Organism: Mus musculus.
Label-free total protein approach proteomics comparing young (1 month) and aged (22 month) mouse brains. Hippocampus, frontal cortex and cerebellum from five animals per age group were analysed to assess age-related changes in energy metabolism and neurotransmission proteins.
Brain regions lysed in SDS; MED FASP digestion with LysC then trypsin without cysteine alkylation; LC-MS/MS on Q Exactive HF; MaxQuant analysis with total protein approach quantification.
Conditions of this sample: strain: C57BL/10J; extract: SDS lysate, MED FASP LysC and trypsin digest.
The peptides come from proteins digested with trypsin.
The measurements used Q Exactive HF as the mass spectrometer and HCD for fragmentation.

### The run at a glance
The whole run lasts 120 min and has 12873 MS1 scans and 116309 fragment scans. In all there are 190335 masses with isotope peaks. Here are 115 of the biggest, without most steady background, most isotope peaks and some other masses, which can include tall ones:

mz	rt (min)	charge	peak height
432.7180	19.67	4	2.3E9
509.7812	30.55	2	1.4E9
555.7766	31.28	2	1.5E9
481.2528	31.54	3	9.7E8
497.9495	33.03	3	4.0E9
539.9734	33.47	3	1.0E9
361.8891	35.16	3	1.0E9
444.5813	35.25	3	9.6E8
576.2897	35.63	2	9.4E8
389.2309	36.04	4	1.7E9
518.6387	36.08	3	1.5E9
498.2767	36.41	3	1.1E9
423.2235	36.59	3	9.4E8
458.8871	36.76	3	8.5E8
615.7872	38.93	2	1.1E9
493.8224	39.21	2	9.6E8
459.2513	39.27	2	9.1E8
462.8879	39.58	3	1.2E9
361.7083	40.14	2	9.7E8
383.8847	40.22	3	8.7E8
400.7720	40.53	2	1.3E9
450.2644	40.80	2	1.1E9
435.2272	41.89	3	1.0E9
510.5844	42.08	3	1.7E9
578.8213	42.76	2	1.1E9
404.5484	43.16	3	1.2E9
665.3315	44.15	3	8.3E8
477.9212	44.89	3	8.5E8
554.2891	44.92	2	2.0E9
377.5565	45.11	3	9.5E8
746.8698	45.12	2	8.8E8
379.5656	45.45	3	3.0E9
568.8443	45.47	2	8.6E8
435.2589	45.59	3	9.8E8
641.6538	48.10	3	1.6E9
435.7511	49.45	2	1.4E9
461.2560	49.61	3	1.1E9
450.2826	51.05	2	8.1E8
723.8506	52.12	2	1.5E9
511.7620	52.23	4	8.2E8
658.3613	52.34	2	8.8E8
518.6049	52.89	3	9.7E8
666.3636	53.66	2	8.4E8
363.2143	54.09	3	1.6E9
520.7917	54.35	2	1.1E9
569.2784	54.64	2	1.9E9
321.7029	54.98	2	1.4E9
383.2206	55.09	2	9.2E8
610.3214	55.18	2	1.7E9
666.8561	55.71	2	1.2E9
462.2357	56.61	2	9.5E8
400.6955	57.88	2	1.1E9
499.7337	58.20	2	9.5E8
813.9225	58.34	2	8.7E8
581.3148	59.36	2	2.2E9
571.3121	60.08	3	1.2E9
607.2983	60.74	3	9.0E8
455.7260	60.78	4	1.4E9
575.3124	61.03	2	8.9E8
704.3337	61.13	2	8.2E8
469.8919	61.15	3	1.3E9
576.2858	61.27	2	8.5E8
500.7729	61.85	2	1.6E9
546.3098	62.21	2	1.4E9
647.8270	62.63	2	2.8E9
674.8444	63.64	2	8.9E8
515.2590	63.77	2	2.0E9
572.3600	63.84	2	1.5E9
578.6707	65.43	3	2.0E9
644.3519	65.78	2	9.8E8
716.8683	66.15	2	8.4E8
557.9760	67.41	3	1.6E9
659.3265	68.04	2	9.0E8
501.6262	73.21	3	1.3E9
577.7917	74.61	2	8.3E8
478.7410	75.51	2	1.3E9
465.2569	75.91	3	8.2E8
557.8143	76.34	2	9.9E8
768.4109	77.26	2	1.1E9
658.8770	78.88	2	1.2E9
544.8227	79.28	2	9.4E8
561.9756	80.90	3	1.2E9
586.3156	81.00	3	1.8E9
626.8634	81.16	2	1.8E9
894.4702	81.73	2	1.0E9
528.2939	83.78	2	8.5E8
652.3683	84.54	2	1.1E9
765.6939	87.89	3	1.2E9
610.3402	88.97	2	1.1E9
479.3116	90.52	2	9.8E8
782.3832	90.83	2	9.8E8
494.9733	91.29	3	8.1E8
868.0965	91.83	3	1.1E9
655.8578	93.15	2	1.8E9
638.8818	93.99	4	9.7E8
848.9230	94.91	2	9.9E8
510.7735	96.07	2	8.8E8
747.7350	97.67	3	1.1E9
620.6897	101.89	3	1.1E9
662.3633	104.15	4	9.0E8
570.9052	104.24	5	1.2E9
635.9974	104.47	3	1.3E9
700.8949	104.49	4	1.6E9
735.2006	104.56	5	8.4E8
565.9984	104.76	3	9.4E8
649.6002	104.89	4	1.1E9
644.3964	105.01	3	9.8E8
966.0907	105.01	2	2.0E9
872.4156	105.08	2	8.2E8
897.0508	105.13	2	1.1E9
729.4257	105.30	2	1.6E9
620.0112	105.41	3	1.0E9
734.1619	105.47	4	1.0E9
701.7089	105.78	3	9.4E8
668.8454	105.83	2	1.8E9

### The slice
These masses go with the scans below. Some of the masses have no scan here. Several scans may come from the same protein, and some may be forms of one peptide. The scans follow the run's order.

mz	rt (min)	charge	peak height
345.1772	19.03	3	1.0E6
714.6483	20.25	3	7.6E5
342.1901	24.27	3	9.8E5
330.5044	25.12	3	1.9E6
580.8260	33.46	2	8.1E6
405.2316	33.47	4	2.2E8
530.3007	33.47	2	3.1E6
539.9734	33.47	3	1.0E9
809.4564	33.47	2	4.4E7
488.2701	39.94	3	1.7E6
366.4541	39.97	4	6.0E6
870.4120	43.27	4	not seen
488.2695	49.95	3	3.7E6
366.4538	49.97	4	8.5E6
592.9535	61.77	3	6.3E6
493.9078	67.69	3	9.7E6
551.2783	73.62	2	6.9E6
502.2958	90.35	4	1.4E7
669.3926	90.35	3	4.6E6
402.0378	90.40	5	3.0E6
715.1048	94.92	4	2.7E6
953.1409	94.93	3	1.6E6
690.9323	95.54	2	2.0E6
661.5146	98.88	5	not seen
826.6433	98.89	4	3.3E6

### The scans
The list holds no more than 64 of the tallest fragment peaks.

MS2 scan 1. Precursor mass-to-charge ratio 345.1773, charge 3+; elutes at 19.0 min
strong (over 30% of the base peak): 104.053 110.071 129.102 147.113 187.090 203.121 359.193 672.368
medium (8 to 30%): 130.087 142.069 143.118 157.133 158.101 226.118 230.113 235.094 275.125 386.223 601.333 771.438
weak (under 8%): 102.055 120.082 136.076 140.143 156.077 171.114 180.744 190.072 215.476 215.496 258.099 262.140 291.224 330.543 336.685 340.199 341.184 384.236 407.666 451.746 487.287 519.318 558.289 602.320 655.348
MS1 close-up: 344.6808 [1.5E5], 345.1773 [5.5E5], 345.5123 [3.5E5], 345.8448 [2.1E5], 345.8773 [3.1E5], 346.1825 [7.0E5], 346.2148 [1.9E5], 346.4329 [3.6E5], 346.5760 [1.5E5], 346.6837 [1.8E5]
Leading candidate: MMVANKPDK (firm, 99%)
From: Sorting nexin-2 (Snx2, Q9CWK8)
Fragment assignments:
- 147.113: y1
- 262.140: y2
- 359.193: y3
- 487.287: y4
- 601.333: y5
- 672.368: y6
- 336.685: y6++
- 771.438: y7
- 386.223: y7++
- 451.746: y8++
- 129.102: y1-H2O
- 130.087: y1-NH3
- 341.184: y3-H2O
- 655.348: y6-NH3
- 235.094: a2
- 143.118: int(VA-CO)
- 171.114: int(VA)
- 340.199: int(NKP)
- 104.053: immonium M

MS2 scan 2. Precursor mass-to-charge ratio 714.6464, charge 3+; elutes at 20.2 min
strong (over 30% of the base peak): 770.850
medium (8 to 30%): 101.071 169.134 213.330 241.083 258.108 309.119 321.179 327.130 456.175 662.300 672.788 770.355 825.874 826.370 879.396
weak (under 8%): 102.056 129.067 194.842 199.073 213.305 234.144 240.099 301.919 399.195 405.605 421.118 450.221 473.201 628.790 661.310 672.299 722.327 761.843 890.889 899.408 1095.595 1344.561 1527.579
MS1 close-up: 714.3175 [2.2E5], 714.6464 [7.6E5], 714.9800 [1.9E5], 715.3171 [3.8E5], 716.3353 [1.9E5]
Leading candidate: ESQEQPVSDSHQQPN[+0.9840]ESSK (good, 85%)
From: SPARC-like protein 1 (Sparcl1, P70663)
Fragment assignments:
- 234.144: y2
- 321.179: y3
- 450.221: y4
- 662.300: y6
- 1344.561: y12
- 672.788: y12++
- 722.327: y13++
- 770.850: y14++
- 899.408: y16++
- 761.843: y14-H2O++
- 825.874: y15-H2O++
- 826.370: y15-NH3++
- 890.889: y16-NH3++
- 199.073: b2-H2O
- 327.130: b3-H2O
- 456.175: b4-H2O
- 102.056: a1
- 240.099: int(QE-H2O)
- 258.108: int(QE)
- 473.201: int(SQEQ)
- 101.071: immonium Q

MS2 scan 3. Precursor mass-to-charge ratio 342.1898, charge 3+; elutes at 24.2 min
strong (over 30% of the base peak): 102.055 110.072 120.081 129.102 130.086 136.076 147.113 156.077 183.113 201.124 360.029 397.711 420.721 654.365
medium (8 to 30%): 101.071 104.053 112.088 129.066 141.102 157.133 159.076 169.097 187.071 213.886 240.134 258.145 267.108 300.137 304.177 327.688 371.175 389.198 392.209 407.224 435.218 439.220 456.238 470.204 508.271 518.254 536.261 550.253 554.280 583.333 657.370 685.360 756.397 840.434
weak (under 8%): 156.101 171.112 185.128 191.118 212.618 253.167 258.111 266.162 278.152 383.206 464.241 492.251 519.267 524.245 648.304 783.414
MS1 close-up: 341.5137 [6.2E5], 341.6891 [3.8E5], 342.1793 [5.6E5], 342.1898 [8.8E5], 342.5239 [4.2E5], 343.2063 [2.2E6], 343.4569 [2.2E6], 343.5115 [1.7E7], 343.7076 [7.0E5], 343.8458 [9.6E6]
Leading candidate: IAGEASRLAH (firm, 99%)
From: Histone H2B type 1-C/E/G (H2bc4, Q6ZWY9) (or a close relative)
Fragment assignments:
- 156.077: y1
- 583.333: y5
- 654.365: y6
- 327.688: y6++
- 783.414: y7
- 392.209: y7++
- 840.434: y8
- 420.721: y8++
- 456.238: y9++
- 185.128: b2
- 685.360: b7
- 383.206: y7-H2O++
- 157.133: a2
- 657.370: a7
- 258.111: int(AGE)
- 102.055: immonium E
- 110.072: immonium H
- 112.088: immonium R-NH3

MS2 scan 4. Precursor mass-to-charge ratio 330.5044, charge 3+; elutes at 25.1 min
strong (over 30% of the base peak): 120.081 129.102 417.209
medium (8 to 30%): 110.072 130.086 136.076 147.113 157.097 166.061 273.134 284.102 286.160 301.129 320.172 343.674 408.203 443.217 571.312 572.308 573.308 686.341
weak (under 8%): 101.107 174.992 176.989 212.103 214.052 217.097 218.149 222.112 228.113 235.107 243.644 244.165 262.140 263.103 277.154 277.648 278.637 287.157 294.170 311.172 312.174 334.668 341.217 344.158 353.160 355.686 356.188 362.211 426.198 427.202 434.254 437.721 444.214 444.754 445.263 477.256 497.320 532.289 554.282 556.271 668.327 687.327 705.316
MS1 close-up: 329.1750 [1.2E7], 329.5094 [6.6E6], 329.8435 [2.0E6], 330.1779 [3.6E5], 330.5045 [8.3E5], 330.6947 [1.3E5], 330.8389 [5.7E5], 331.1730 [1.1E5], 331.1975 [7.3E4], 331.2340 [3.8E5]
Leading candidate: GVFDHRMK (firm, 98%)
From: Sorting nexin-2 (Snx2, Q9CWK8)
Fragment assignments:
- 147.113: y1
- 434.254: y3
- 571.312: y4
- 286.160: y4++
- 686.341: y5
- 343.674: y5++
- 417.209: y6++
- 157.097: b2
- 130.086: y1-NH3
- 554.282: y4-NH3
- 277.648: y4-NH3++
- 668.327: y5-H2O
- 334.668: y5-H2O++
- 408.203: y6-H2O++
- 129.102: a2
- 235.107: int(FD-CO)
- 263.103: int(FD)
- 294.170: int(HR)
- 101.107: immonium K
- 110.072: immonium H
- 120.081: immonium F

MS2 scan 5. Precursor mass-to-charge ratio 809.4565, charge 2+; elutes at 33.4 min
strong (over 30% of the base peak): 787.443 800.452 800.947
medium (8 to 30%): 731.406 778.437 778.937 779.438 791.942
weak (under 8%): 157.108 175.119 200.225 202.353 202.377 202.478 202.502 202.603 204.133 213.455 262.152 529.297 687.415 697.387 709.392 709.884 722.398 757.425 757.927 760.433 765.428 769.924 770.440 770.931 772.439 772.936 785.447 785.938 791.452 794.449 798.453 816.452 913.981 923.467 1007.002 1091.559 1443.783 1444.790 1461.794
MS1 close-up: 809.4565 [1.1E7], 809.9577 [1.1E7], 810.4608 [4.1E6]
Leading candidate: RSTITSREIQTAVR (good, 90%)
From: Histone H2B type 1-C/E/G (H2bc4, Q6ZWY9) (or a close relative)
Fragment assignments:
- 175.119: y1
- 687.415: y6
- 816.452: y7
- 1461.794: y13
- 731.406: y13++
- 1443.783: b13
- 722.398: b13++
- 157.108: y1-H2O
- 798.453: y7-H2O
- 1444.790: y13-NH3
- 800.452: precursor-H2O++
- 800.947: precursor-NH3++
Probable second peptide in the scan: AEGVRAPNQPAPVEGK, charge 2, m/z 810.43; its peaks: y2 204.133, y5 529.297, y7 697.387, b9 923.467, b11 1091.559

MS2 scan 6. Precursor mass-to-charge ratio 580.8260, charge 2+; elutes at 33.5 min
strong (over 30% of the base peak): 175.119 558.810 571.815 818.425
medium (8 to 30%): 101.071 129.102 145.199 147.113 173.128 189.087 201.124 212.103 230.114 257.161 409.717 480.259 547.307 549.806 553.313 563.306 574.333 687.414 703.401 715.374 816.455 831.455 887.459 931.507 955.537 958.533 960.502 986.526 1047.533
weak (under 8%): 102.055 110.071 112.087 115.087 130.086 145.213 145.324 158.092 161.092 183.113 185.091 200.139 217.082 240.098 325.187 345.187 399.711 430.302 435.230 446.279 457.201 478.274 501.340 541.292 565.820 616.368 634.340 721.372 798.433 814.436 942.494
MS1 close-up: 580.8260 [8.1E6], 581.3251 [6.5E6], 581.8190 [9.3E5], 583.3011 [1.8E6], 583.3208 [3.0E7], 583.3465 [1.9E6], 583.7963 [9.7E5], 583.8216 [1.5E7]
Compared with scan 5, the neutral mass is about 457.26 Da lighter. Shared peaks include scan 5's y1, y6 and y7. Moved by the same mass: that scan's b13 to 986.526 (b9 here).
Leading candidate: TSREIQTAVR (firm, 99%)
From: Histone H2B type 1-C/E/G (H2bc4, Q6ZWY9) (or a close relative)
Fragment assignments:
- 175.119: y1
- 574.333: y5
- 687.414: y6
- 816.455: y7
- 189.087: b2
- 345.187: b3
- 715.374: b6
- 887.459: b8
- 986.526: b9
- 158.092: y1-NH3
- 257.161: y2-NH3
- 955.537: y8-NH3
- 478.274: y8-NH3++
- 457.201: b4-NH3
- 399.711: b7-H2O++
- 435.230: b8-H2O++
- 161.092: a2
- 958.533: a9
- 571.815: precursor-H2O++
- 101.071: immonium Q
- 102.055: immonium E
- 112.087: immonium R-NH3

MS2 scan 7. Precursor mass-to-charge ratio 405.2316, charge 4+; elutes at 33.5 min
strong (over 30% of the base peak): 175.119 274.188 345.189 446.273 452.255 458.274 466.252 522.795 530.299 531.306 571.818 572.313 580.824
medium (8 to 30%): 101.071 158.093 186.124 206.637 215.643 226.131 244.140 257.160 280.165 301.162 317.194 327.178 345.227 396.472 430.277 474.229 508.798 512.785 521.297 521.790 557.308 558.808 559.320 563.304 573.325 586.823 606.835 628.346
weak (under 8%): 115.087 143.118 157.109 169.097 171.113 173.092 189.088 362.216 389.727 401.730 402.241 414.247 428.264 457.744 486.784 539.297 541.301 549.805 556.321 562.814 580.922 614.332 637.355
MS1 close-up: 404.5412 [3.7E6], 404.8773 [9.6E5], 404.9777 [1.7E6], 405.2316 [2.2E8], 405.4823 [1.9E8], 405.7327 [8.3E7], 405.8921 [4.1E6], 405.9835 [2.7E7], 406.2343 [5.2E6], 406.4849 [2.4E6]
Leading candidate: RSTITSREIQTAVR (firm, 99%)
From: Histone H2B type 1-C/E/G (H2bc4, Q6ZWY9) (or a close relative)
Fragment assignments:
- 175.119: y1
- 274.188: y2
- 345.227: y3
- 446.273: y4
- 486.784: y8++
- 530.299: y9++
- 580.824: y10++
- 244.140: b2
- 345.189: b3
- 458.274: b4
- 559.320: b5
- 280.165: b5++
- 401.730: b7++
- 466.252: b8++
- 522.795: b9++
- 586.823: b10++
- 157.109: y1-H2O
- 158.093: y1-NH3
- 257.160: y2-NH3
- 428.264: y4-H2O
- 556.321: y5-H2O
- 557.308: y5-NH3
- 521.297: y9-H2O++
- 521.790: y9-NH3++
- 571.818: y10-H2O++
- 572.313: y10-NH3++
- 226.131: b2-H2O
- 327.178: b3-H2O
- 628.346: b6-H2O
- 457.744: b8-NH3++
- 317.194: a3
- 430.277: a4
- 143.118: int(AV-CO)
- 171.113: int(AV)
- 173.092: int(TA)
- 189.088: int(ST)
- 474.229: int(TSRE)
- 101.071: immonium Q

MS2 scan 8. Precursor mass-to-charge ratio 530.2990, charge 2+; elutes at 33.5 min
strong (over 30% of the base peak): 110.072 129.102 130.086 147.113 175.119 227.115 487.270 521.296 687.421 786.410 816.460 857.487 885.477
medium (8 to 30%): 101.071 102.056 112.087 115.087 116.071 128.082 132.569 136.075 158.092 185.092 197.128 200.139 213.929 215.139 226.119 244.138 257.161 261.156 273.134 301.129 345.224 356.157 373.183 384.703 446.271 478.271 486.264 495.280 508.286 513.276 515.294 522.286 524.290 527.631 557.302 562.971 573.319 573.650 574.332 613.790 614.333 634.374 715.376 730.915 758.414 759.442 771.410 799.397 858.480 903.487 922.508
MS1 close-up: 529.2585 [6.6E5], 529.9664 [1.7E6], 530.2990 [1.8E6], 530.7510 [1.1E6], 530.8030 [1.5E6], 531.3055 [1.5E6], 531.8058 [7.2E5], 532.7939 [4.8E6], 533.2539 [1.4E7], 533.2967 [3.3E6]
Against scan 6, the neutral mass is about 101.05 Da lighter. The peaks in common include scan 6's y1, y5, y6 and y7. Shifted by that mass: that scan's b3 to 244.138 (b2 here), b6 to 614.333 (b5 here), b8 to 786.410 (b7 here), b9 to 885.477 (b8 here).
Leading candidate: SREIQTAVR (firm, 99%)
From: Histone H2B type 1-C/E/G (H2bc4, Q6ZWY9) (or a close relative)
Fragment assignments:
- 175.119: y1
- 345.224: y3
- 446.271: y4
- 574.332: y5
- 687.421: y6
- 816.460: y7
- 244.138: b2
- 373.183: b3
- 486.264: b4
- 614.333: b5
- 715.376: b6
- 786.410: b7
- 885.477: b8
- 158.092: y1-NH3
- 257.161: y2-NH3
- 557.302: y5-NH3
- 478.271: y8-NH3++
- 227.115: b2-NH3
- 356.157: b3-NH3
- 384.703: b7-H2O++
- 758.414: a7
- 857.487: a8
- 521.296: precursor-H2O++
- 101.071: immonium Q
- 102.056: immonium E
- 112.087: immonium R-NH3

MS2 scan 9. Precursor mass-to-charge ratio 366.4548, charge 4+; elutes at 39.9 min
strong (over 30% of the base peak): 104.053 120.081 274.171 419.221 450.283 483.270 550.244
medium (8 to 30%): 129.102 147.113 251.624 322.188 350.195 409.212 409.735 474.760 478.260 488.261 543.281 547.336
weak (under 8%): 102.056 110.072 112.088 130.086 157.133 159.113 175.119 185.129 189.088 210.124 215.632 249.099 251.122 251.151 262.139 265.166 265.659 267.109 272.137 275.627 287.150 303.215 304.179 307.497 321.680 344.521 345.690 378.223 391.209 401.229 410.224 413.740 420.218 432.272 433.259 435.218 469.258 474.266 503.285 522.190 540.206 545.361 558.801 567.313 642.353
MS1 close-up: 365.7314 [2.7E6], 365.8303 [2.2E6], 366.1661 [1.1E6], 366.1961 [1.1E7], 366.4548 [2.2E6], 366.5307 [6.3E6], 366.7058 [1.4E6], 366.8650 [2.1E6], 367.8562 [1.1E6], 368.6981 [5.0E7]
Leading candidate: LHASVEALVCHRK (firm, 99%)
From: Sorting nexin-2 (Snx2, Q9CWK8)
Fragment assignments:
- 147.113: y1
- 303.215: y2
- 543.281: y4
- 642.353: y5
- 321.680: y5++
- 378.223: y6++
- 413.740: y7++
- 478.260: y8++
- 251.151: b2
- 322.188: b3
- 129.102: y1-H2O
- 130.086: y1-NH3
- 469.258: y8-H2O++
- 304.179: b3-H2O
- 391.209: b4-H2O
- 102.056: immonium E
- 110.072: immonium H
- 112.088: immonium R-NH3

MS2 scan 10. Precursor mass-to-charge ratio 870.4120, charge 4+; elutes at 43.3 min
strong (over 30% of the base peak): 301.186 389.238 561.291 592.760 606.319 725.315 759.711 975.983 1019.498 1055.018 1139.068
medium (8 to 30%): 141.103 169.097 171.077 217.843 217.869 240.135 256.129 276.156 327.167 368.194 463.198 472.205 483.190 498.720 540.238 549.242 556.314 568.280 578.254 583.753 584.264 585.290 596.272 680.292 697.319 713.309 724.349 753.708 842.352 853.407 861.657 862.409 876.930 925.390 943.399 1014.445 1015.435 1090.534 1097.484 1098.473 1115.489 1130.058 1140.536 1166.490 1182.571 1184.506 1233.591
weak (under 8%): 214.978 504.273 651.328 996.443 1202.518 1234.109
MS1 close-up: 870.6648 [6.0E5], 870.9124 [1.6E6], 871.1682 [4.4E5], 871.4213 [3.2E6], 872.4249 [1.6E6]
Leading candidate: no confident match

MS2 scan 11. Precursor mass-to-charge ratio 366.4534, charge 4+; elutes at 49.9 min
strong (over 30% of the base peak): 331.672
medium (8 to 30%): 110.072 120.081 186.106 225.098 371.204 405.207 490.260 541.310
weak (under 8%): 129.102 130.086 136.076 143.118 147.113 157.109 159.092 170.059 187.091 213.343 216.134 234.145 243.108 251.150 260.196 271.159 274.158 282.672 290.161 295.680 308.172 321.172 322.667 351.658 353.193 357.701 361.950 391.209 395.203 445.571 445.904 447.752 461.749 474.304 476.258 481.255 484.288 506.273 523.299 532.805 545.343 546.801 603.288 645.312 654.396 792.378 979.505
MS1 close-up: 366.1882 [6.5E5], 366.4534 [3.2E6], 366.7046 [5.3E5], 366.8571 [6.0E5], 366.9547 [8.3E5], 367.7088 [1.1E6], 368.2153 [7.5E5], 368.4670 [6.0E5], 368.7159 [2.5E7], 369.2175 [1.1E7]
Leading candidate: RRFSDFLGLHSK (firm, 99%)
From: Sorting nexin-2 (Snx2, Q9CWK8)
Fragment assignments:
- 147.113: y1
- 234.145: y2
- 371.204: y3
- 186.106: y3++
- 484.288: y4
- 541.310: y5
- 271.159: y5++
- 654.396: y6
- 157.109: b2++
- 274.158: b4++
- 331.672: b5++
- 405.207: b6++
- 461.749: b7++
- 308.172: b7+++
- 979.505: b8
- 490.260: b8++
- 546.801: b9++
- 129.102: y1-H2O
- 130.086: y1-NH3
- 216.134: y2-H2O
- 353.193: y3-H2O
- 523.299: y5-H2O
- 645.312: b5-NH3
- 322.667: b5-H2O++
- 792.378: b6-NH3
- 481.255: b8-H2O++
- 361.950: precursor-H2O++++
- 225.098: int(HS)
- 251.150: int(LH)
- 391.209: int(RFS)
- 395.203: int(GLHS)
- 110.072: immonium H
- 120.081: immonium F

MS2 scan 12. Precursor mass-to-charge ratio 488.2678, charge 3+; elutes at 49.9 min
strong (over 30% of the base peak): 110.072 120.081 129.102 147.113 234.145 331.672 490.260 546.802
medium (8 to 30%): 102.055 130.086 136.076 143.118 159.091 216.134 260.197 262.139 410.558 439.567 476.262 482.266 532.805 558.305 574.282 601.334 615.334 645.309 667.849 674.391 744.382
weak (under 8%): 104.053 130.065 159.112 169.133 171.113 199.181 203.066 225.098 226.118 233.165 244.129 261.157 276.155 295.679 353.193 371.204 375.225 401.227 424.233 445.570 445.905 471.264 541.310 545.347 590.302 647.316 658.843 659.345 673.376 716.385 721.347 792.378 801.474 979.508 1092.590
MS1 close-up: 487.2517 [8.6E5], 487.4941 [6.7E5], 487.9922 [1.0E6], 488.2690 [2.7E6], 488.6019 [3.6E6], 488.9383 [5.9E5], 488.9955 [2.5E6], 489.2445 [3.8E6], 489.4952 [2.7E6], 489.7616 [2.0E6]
Same neutral mass as scan 11, in a different charge state and at about the same time. The peaks in common include that scan's b5++, b8, b8++, b9++, y1, y2, y3 and y5.
Leading candidate: RRFSDFLGLHSK (firm, 99%)
From: Sorting nexin-2 (Snx2, Q9CWK8)
Fragment assignments:
- 147.113: y1
- 234.145: y2
- 371.204: y3
- 541.310: y5
- 801.474: y7
- 331.672: b5++
- 979.508: b8
- 490.260: b8++
- 1092.590: b9
- 546.802: b9++
- 615.334: b10++
- 658.843: b11++
- 129.102: y1-H2O
- 130.086: y1-NH3
- 216.134: y2-H2O
- 353.193: y3-H2O
- 645.309: b5-NH3
- 792.378: b6-NH3
- 482.266: precursor-H2O+++
- 143.118: int(LG-CO)
- 171.113: int(LG)
- 203.066: int(SD)
- 225.098: int(HS)
- 110.072: immonium H
- 120.081: immonium F
- 659.345: b11++ 13C
Probable second peptide in the scan: NRTVSWFSPNEK, charge 3, m/z 488.91; its peaks: y2 276.155, b4 471.264, y5 574.282, y6 721.347, b6 744.382

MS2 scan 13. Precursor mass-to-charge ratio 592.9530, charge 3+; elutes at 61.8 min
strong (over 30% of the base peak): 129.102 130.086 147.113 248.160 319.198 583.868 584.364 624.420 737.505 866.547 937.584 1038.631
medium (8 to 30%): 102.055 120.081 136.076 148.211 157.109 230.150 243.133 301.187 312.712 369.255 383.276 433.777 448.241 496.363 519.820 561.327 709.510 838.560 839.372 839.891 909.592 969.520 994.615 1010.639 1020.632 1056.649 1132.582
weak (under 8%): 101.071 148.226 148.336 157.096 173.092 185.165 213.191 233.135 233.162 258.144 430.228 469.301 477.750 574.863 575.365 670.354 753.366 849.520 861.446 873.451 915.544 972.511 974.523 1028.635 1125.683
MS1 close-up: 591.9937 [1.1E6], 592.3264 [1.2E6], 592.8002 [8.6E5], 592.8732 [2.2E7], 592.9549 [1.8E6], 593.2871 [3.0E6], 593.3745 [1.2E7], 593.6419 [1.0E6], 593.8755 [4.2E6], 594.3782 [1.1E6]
Leading candidate: VGDGMNAYMAYRVTTK (good, 90%)
From: Sorting nexin-2 (Snx2, Q9CWK8)
Fragment assignments:
- 147.113: y1
- 248.160: y2
- 969.520: y8
- 1132.582: y9
- 753.366: y13++
- 157.096: b2
- 130.086: y1-NH3
- 230.150: y2-H2O
- 129.102: a2
- 136.076: immonium Y
Probable second peptide in the scan: RLLLQLEATK, charge 2, m/z 592.87; its peaks: y3 319.198, b3 383.276, y4 448.241, b4 496.363, y5 561.327, b5 624.420, b6 737.505, b7 866.547, b8 937.584, y9 1028.635, b9 1038.631

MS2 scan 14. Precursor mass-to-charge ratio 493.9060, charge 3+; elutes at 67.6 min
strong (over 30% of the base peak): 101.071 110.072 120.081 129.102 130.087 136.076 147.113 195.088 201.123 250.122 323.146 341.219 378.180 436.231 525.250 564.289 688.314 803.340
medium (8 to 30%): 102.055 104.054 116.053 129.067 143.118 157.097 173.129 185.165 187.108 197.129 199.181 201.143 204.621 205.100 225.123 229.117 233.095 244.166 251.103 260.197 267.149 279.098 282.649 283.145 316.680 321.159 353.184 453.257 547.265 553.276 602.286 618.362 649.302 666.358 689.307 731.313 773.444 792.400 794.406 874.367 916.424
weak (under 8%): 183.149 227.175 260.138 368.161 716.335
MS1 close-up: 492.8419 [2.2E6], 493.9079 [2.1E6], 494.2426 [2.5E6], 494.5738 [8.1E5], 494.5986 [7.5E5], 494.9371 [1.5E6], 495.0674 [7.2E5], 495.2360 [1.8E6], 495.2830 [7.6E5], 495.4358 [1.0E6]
Leading candidate: GHQLQLDYFGACK (firm, 99%)
From: SPARC-like protein 1 (Sparcl1, P70663)
Fragment assignments:
- 147.113: y1
- 250.122: y2
- 321.159: y3
- 378.180: y4
- 525.250: y5
- 688.314: y6
- 803.340: y7
- 916.424: y8
- 195.088: b2
- 323.146: b3
- 436.231: b4
- 564.289: b5
- 282.649: b5++
- 792.400: b7
- 129.102: y1-H2O
- 130.087: y1-NH3
- 233.095: y2-NH3
- 547.265: b5-NH3
- 129.067: int(GA)
- 201.123: int(LD-CO)
- 229.117: int(LD)
- 251.103: int(DY-CO)
- 279.098: int(DY)
- 368.161: int(YFG)
- 101.071: immonium Q
- 110.072: immonium H
- 120.081: immonium F
- 136.076: immonium Y

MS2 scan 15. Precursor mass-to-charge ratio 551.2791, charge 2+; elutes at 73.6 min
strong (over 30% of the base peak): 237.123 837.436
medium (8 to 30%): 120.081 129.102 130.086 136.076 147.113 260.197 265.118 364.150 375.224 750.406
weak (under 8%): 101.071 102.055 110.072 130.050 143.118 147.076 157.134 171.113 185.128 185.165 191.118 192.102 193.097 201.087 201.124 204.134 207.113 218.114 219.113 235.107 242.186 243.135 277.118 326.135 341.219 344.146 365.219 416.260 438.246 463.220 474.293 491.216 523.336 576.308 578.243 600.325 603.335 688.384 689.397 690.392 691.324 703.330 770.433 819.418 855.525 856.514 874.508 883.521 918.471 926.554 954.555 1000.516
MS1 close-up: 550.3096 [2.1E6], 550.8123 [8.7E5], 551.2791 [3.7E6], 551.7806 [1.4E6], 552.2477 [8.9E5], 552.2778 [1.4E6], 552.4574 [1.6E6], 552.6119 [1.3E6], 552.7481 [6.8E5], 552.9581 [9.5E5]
Leading candidate: TYSFEVDLK (firm, 99%)
From: SPARC-like protein 1 (Sparcl1, P70663)
Fragment assignments:
- 147.113: y1
- 260.197: y2
- 375.224: y3
- 474.293: y4
- 603.335: y5
- 750.406: y6
- 837.436: y7
- 265.118: b2
- 129.102: y1-H2O
- 130.086: y1-NH3
- 242.186: y2-H2O
- 819.418: y7-H2O
- 237.123: a2
- 207.113: int(SF-CO)
- 235.107: int(SF)
- 277.118: int(FE)
- 326.135: int(EVD-H2O)
- 344.146: int(EVD)
- 364.150: int(SFE)
- 463.220: int(SFEV)
- 491.216: int(FEVD)
- 102.055: immonium E
- 120.081: immonium F
- 136.076: immonium Y

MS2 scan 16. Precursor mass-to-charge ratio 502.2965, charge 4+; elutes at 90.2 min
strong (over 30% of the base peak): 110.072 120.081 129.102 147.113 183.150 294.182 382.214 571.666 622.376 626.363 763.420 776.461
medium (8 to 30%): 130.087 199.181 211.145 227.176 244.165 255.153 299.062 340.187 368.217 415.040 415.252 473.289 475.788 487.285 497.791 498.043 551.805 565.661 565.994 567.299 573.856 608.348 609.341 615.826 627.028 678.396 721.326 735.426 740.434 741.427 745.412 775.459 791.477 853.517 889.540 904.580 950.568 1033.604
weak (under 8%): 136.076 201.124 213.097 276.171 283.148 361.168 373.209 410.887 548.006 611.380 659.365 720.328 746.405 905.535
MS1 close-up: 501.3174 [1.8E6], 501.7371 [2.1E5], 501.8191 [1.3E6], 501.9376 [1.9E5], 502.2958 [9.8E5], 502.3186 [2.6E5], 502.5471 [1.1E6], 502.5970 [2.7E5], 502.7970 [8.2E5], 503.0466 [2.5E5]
Leading candidate: RLLAGDHPIELLLRDFK (firm, 99%)
From: SPARC-like protein 1 (Sparcl1, P70663)
Fragment assignments:
- 147.113: y1
- 294.182: y2
- 678.396: y5
- 791.477: y6
- 1033.604: y8
- 573.856: y9++
- 622.376: y10++
- 415.252: y10+++
- 626.363: b6
- 763.420: b7
- 382.214: b7++
- 487.285: b9++
- 551.805: b10++
- 608.348: b11++
- 571.666: b15+++
- 129.102: y1-H2O
- 130.087: y1-NH3
- 276.171: y2-H2O
- 609.341: b6-NH3
- 745.412: b7-H2O
- 746.405: b7-NH3
- 373.209: b7-H2O++
- 735.426: a7
- 497.791: precursor-H2O++++
- 498.043: precursor-NH3++++
- 183.150: int(PI-CO)
- 199.181: int(LL-CO)
- 211.145: int(PI)
- 227.176: int(LL)
- 340.187: int(PIE)
- 110.072: immonium H
- 120.081: immonium F

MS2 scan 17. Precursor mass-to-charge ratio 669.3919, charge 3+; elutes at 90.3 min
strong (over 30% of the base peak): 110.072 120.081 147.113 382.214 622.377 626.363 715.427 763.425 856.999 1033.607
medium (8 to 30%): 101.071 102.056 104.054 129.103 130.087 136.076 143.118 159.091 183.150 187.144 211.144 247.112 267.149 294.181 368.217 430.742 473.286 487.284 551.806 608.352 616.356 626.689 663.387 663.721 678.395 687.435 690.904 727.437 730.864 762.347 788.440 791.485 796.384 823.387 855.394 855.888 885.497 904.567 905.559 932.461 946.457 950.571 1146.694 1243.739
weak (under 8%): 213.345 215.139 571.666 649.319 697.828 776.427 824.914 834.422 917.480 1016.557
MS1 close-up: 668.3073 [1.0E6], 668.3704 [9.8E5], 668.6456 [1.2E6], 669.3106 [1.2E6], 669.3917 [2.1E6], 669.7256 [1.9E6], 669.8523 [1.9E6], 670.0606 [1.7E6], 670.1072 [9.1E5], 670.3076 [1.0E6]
Same neutral mass as scan 16, at another charge and at about the same time. Shared peaks include that scan's b10++, b11++, y1, y2, y5, y6, y8 and y10++.
Leading candidate: RLLAGDHPIELLLRDFK (firm, 99%)
From: SPARC-like protein 1 (Sparcl1, P70663)
Fragment assignments:
- 147.113: y1
- 294.181: y2
- 678.395: y5
- 791.485: y6
- 904.567: y7
- 1033.607: y8
- 1146.694: y9
- 1243.739: y10
- 622.377: y10++
- 690.904: y11++
- 626.363: b6
- 763.425: b7
- 382.214: b7++
- 430.742: b8++
- 487.284: b9++
- 551.806: b10++
- 608.352: b11++
- 856.999: b15++
- 129.103: y1-H2O
- 130.087: y1-NH3
- 663.387: precursor-H2O+++
- 663.721: precursor-NH3+++
- 183.150: int(PI-CO)
- 211.144: int(PI)
- 102.056: immonium E
- 110.072: immonium H
- 120.081: immonium F

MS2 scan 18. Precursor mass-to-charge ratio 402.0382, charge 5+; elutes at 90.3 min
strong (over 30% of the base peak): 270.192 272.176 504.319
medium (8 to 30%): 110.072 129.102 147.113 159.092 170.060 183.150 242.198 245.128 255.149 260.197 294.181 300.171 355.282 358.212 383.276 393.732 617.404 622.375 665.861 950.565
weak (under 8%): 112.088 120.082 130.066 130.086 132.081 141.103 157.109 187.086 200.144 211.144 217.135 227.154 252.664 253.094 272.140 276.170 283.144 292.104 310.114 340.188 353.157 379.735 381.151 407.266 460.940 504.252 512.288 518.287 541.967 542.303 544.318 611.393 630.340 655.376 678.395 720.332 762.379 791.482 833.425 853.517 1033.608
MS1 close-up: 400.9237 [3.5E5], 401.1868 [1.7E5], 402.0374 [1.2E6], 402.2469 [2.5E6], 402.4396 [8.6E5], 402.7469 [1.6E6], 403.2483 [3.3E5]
Same neutral mass as scan 17, in a different charge state and at about the same time. The peaks in common include that scan's y1, y2, y5, y6, y8 and y10++.
Leading candidate: RLLAGDHPIELLLRDFK (firm, 99%)
From: SPARC-like protein 1 (Sparcl1, P70663)
Fragment assignments:
- 147.113: y1
- 294.181: y2
- 678.395: y5
- 791.482: y6
- 1033.608: y8
- 622.375: y10++
- 460.940: y11+++
- 518.287: y13+++
- 541.967: y14+++
- 270.192: b2
- 383.276: b3
- 255.149: b7+++
- 129.102: y1-H2O
- 130.086: y1-NH3
- 276.170: y2-H2O
- 242.198: a2
- 355.282: a3
- 310.114: int(GDH)
- 340.188: int(PIE)
- 381.151: int(AGDH)
- 110.072: immonium H
- 112.088: immonium R-NH3
- 120.082: immonium F
- 542.303: y14+++ 13C

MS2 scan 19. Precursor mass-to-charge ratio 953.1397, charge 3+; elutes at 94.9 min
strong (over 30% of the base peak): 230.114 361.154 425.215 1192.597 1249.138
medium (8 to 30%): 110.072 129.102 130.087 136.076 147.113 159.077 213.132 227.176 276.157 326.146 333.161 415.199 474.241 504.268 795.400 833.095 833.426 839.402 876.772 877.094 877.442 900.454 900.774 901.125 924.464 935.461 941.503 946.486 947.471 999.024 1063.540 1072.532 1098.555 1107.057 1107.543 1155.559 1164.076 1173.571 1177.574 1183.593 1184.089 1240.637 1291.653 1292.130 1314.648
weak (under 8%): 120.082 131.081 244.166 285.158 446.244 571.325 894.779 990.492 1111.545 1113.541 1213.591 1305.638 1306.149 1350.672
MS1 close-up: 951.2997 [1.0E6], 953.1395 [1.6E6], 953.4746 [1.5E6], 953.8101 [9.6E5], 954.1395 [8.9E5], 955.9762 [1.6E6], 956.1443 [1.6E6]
Leading candidate: SAAMLGNSEDHTALSRALSQLAEVEEK (good, 90%)
From: Sorting nexin-2 (Snx2, Q9CWK8)
Fragment assignments:
- 147.113: y1
- 276.157: y2
- 504.268: y4
- 941.503: y17++
- 999.024: y18++
- 1063.540: y19++
- 1107.057: y20++
- 1164.076: y21++
- 1192.597: y22++
- 1249.138: y23++
- 1314.648: y24++
- 876.772: y24+++
- 900.454: y25+++
- 159.077: b2
- 230.114: b3
- 361.154: b4
- 474.241: b5
- 1177.574: b23++
- 1291.653: b25++
- 129.102: y1-H2O
- 130.087: y1-NH3
- 990.492: y18-NH3++
- 1098.555: y20-NH3++
- 1155.559: y21-NH3++
- 1183.593: y22-H2O++
- 1184.089: y22-NH3++
- 1240.637: y23-NH3++
- 1305.638: y24-H2O++
- 1306.149: y24-NH3++
- 131.081: a2
- 333.161: a4
- 446.244: a5
- 947.471: precursor-NH3+++
- 285.158: int(LGN)
- 110.072: immonium H

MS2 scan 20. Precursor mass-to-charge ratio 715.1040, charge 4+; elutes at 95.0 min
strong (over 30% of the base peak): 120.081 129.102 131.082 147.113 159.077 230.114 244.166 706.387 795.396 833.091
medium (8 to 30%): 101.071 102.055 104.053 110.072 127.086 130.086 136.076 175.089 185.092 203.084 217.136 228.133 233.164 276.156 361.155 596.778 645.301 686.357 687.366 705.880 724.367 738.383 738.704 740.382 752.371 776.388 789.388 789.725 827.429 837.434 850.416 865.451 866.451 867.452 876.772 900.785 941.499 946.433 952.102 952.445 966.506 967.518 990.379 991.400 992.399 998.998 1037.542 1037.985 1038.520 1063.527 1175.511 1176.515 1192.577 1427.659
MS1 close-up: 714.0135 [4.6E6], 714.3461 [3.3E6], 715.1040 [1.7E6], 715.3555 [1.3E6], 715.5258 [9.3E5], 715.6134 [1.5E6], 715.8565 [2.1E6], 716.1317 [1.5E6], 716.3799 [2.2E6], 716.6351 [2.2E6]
The same neutral mass as scan 19, at another charge and at about the same time. Shared peaks include that scan's b2, b3, b4, y1, y2, y17++, y22++ and y24+++.
Leading candidate: SAAMLGNSEDHTALSRALSQLAEVEEK (good, 90%)
From: Sorting nexin-2 (Snx2, Q9CWK8)
Fragment assignments:
- 147.113: y1
- 276.156: y2
- 941.499: y17++
- 738.383: y20+++
- 776.388: y21+++
- 1192.577: y22++
- 795.396: y22+++
- 833.091: y23+++
- 876.772: y24+++
- 159.077: b2
- 230.114: b3
- 361.155: b4
- 645.301: b7
- 129.102: y1-H2O
- 130.086: y1-NH3
- 131.082: a2
- 175.089: int(AM-CO)
- 203.084: int(AM)
- 101.071: immonium Q
- 102.055: immonium E
- 104.053: immonium M
- 110.072: immonium H

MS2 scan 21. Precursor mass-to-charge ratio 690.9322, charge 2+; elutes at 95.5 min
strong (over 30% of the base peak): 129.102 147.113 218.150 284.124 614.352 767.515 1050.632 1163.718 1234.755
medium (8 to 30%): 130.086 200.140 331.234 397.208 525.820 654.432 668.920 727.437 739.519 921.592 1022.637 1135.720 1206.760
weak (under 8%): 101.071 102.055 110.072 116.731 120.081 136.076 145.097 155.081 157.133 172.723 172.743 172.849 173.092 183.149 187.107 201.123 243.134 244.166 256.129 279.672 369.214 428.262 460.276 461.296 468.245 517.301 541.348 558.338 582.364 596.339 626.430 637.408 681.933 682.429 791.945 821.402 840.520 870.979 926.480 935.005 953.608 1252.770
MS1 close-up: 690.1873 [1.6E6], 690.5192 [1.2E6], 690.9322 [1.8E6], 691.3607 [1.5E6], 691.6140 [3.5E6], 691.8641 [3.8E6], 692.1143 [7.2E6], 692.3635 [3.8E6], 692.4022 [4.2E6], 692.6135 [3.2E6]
Leading candidate: TAVRLLLPGELAK (firm, 99%)
From: Histone H2B type 1-C/E/G (H2bc4, Q6ZWY9) (or a close relative)
Fragment assignments:
- 147.113: y1
- 218.150: y2
- 331.234: y3
- 460.276: y4
- 517.301: y5
- 614.352: y6
- 727.437: y7
- 840.520: y8
- 953.608: y9
- 173.092: b2
- 428.262: b4
- 541.348: b5
- 654.432: b6
- 767.515: b7
- 921.592: b9
- 461.296: b9++
- 1050.632: b10
- 525.820: b10++
- 1163.718: b11
- 582.364: b11++
- 1234.755: b12
- 129.102: y1-H2O
- 130.086: y1-NH3
- 200.140: y2-H2O
- 201.123: y2-NH3
- 596.339: y6-H2O
- 155.081: b2-H2O
- 637.408: b6-NH3
- 145.097: a2
- 244.166: a3
- 739.519: a7
- 1022.637: a10
- 1135.720: a11
- 1206.760: a12
- 681.933: precursor-H2O++
- 243.134: int(EL)
- 284.124: int(PGE)
- 397.208: int(LPGE)
- 468.245: int(PGELA)
- 102.055: immonium E
- 682.429: precursor-H2O++ 13C

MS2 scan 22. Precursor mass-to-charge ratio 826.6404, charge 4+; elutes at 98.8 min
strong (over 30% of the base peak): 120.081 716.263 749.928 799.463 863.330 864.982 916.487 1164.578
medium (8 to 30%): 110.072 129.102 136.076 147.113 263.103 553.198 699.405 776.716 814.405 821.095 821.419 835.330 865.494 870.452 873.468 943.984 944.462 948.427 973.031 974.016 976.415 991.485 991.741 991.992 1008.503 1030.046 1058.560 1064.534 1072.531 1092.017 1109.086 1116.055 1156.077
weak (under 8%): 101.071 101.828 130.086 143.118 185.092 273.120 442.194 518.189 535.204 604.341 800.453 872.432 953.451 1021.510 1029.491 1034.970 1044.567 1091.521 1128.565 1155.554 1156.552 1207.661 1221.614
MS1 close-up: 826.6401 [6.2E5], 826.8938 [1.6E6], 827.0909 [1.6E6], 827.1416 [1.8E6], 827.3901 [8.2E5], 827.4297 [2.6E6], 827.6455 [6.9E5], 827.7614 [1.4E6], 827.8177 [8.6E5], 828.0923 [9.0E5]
Leading candidate: HGAGDDYFIPSQEFLEAERMHSLSYYLK (good, 90%)
From: SPARC-like protein 1 (Sparcl1, P70663)
Fragment assignments:
- 147.113: y1
- 873.468: y7
- 870.452: y14++
- 943.984: y15++
- 1008.503: y16++
- 1072.531: y17++
- 1116.055: y18++
- 1164.578: y19++
- 776.716: y19+++
- 814.405: y20+++
- 553.198: b6
- 716.263: b7
- 863.330: b8
- 976.415: b9
- 129.102: y1-H2O
- 130.086: y1-NH3
- 1155.554: y19-H2O++
- 1156.077: y19-NH3++
- 948.427: a9
- 185.092: int(PS)
- 442.194: int(PSQE)
- 101.071: immonium Q
- 110.072: immonium H
- 120.081: immonium F
- 136.076: immonium Y

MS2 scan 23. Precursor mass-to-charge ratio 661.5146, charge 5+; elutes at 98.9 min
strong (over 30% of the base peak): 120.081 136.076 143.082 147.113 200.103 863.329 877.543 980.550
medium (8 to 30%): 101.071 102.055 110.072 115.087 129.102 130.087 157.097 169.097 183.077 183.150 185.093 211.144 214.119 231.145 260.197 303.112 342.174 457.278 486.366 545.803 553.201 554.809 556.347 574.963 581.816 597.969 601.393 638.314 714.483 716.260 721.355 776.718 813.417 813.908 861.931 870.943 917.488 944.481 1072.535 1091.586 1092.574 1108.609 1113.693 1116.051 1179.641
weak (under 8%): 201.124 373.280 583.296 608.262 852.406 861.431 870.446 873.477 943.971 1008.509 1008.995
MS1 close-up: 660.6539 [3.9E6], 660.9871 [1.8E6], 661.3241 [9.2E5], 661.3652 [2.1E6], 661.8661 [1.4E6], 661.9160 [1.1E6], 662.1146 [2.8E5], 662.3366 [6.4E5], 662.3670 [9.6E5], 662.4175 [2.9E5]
The same neutral mass as scan 22, at another charge and at about the same time. Recurring here: that scan's y1, y7, y14++, y15++, y16++, y17++, y18++ and y19+++.
Leading candidate: HGAGDDYFIPSQEFLEAERMHSLSYYLK (good, 90%)
From: SPARC-like protein 1 (Sparcl1, P70663)
Fragment assignments:
- 147.113: y1
- 260.197: y2
- 873.477: y7
- 813.908: y13++
- 870.446: y14++
- 943.971: y15++
- 1008.509: y16++
- 1072.535: y17++
- 1116.051: y18++
- 776.718: y19+++
- 553.201: b6
- 716.260: b7
- 863.329: b8
- 129.102: y1-H2O
- 130.087: y1-NH3
- 861.431: y14-H2O++
- 861.931: y14-NH3++
- 101.071: immonium Q
- 102.055: immonium E
- 110.072: immonium H
- 120.081: immonium F
- 136.076: immonium Y
- 870.943: y14++ 13C
- 944.481: y15++ 13C
Probable second peptide in the scan: AAAQCYIDLIIK, charge 2, m/z 661.37; its peaks: b2 143.082, b3 214.119, y3 373.280, y4 486.366, y5 601.393, y6 714.483, y7 877.543, y8 980.550, y9 1108.609, y10 1179.641

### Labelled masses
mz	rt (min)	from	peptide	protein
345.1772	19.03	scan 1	MMVANKPDK	Snx2
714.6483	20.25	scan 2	ESQEQPVSDSHQQPN[+0.9840]ESSK	Sparcl1
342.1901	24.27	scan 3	IAGEASRLAH	H2bc4 (or a close relative)
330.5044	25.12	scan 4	GVFDHRMK	Snx2
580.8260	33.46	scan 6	TSREIQTAVR	H2bc4 (or a close relative)
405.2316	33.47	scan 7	RSTITSREIQTAVR	H2bc4 (or a close relative)
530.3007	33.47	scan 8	SREIQTAVR	H2bc4 (or a close relative)
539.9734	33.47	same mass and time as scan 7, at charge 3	RSTITSREIQTAVR	H2bc4 (or a close relative)
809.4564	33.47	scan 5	RSTITSREIQTAVR	H2bc4 (or a close relative)
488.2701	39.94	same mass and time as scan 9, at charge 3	LHASVEALVCHRK	Snx2
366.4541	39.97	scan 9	LHASVEALVCHRK	Snx2
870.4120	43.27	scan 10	unassigned	-
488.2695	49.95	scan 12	RRFSDFLGLHSK	Snx2
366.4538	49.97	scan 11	RRFSDFLGLHSK	Snx2
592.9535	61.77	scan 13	VGDGMNAYMAYRVTTK	Snx2
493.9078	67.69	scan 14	GHQLQLDYFGACK	Sparcl1
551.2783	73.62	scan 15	TYSFEVDLK	Sparcl1
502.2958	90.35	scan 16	RLLAGDHPIELLLRDFK	Sparcl1
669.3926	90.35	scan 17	RLLAGDHPIELLLRDFK	Sparcl1
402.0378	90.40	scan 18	RLLAGDHPIELLLRDFK	Sparcl1
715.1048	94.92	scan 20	SAAMLGNSEDHTALSRALSQLAEVEEK	Snx2
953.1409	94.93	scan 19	SAAMLGNSEDHTALSRALSQLAEVEEK	Snx2
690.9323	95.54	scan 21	TAVRLLLPGELAK	H2bc4 (or a close relative)
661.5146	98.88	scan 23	HGAGDDYFIPSQEFLEAERMHSLSYYLK	Sparcl1
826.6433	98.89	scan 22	HGAGDDYFIPSQEFLEAERMHSLSYYLK	Sparcl1

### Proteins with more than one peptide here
- Scans 1, 4, 9, 11, 12, 13, 19 and 20: 6 peptides of Sorting nexin-2 (Snx2, Q9CWK8). These scans cover residues 152-167, 182-193, 323-335, 347-373, 405-412 and 434-442 of its 519 residues.
- Scans 2, 14, 15, 16, 17, 18, 22 and 23: 5 peptides of SPARC-like protein 1 (Sparcl1, P70663). These scans cover residues 84-92, 154-172, 343-370, 484-496 and 552-568 of its 650 residues.
- Scans 3, 5, 6, 7, 8 and 21: 5 peptides of Histone H2B type 1-C/E/G (H2bc4, Q6ZWY9). These scans cover residues 74-83 and 87-109 of its 126 residues. Each could also come from a close relative.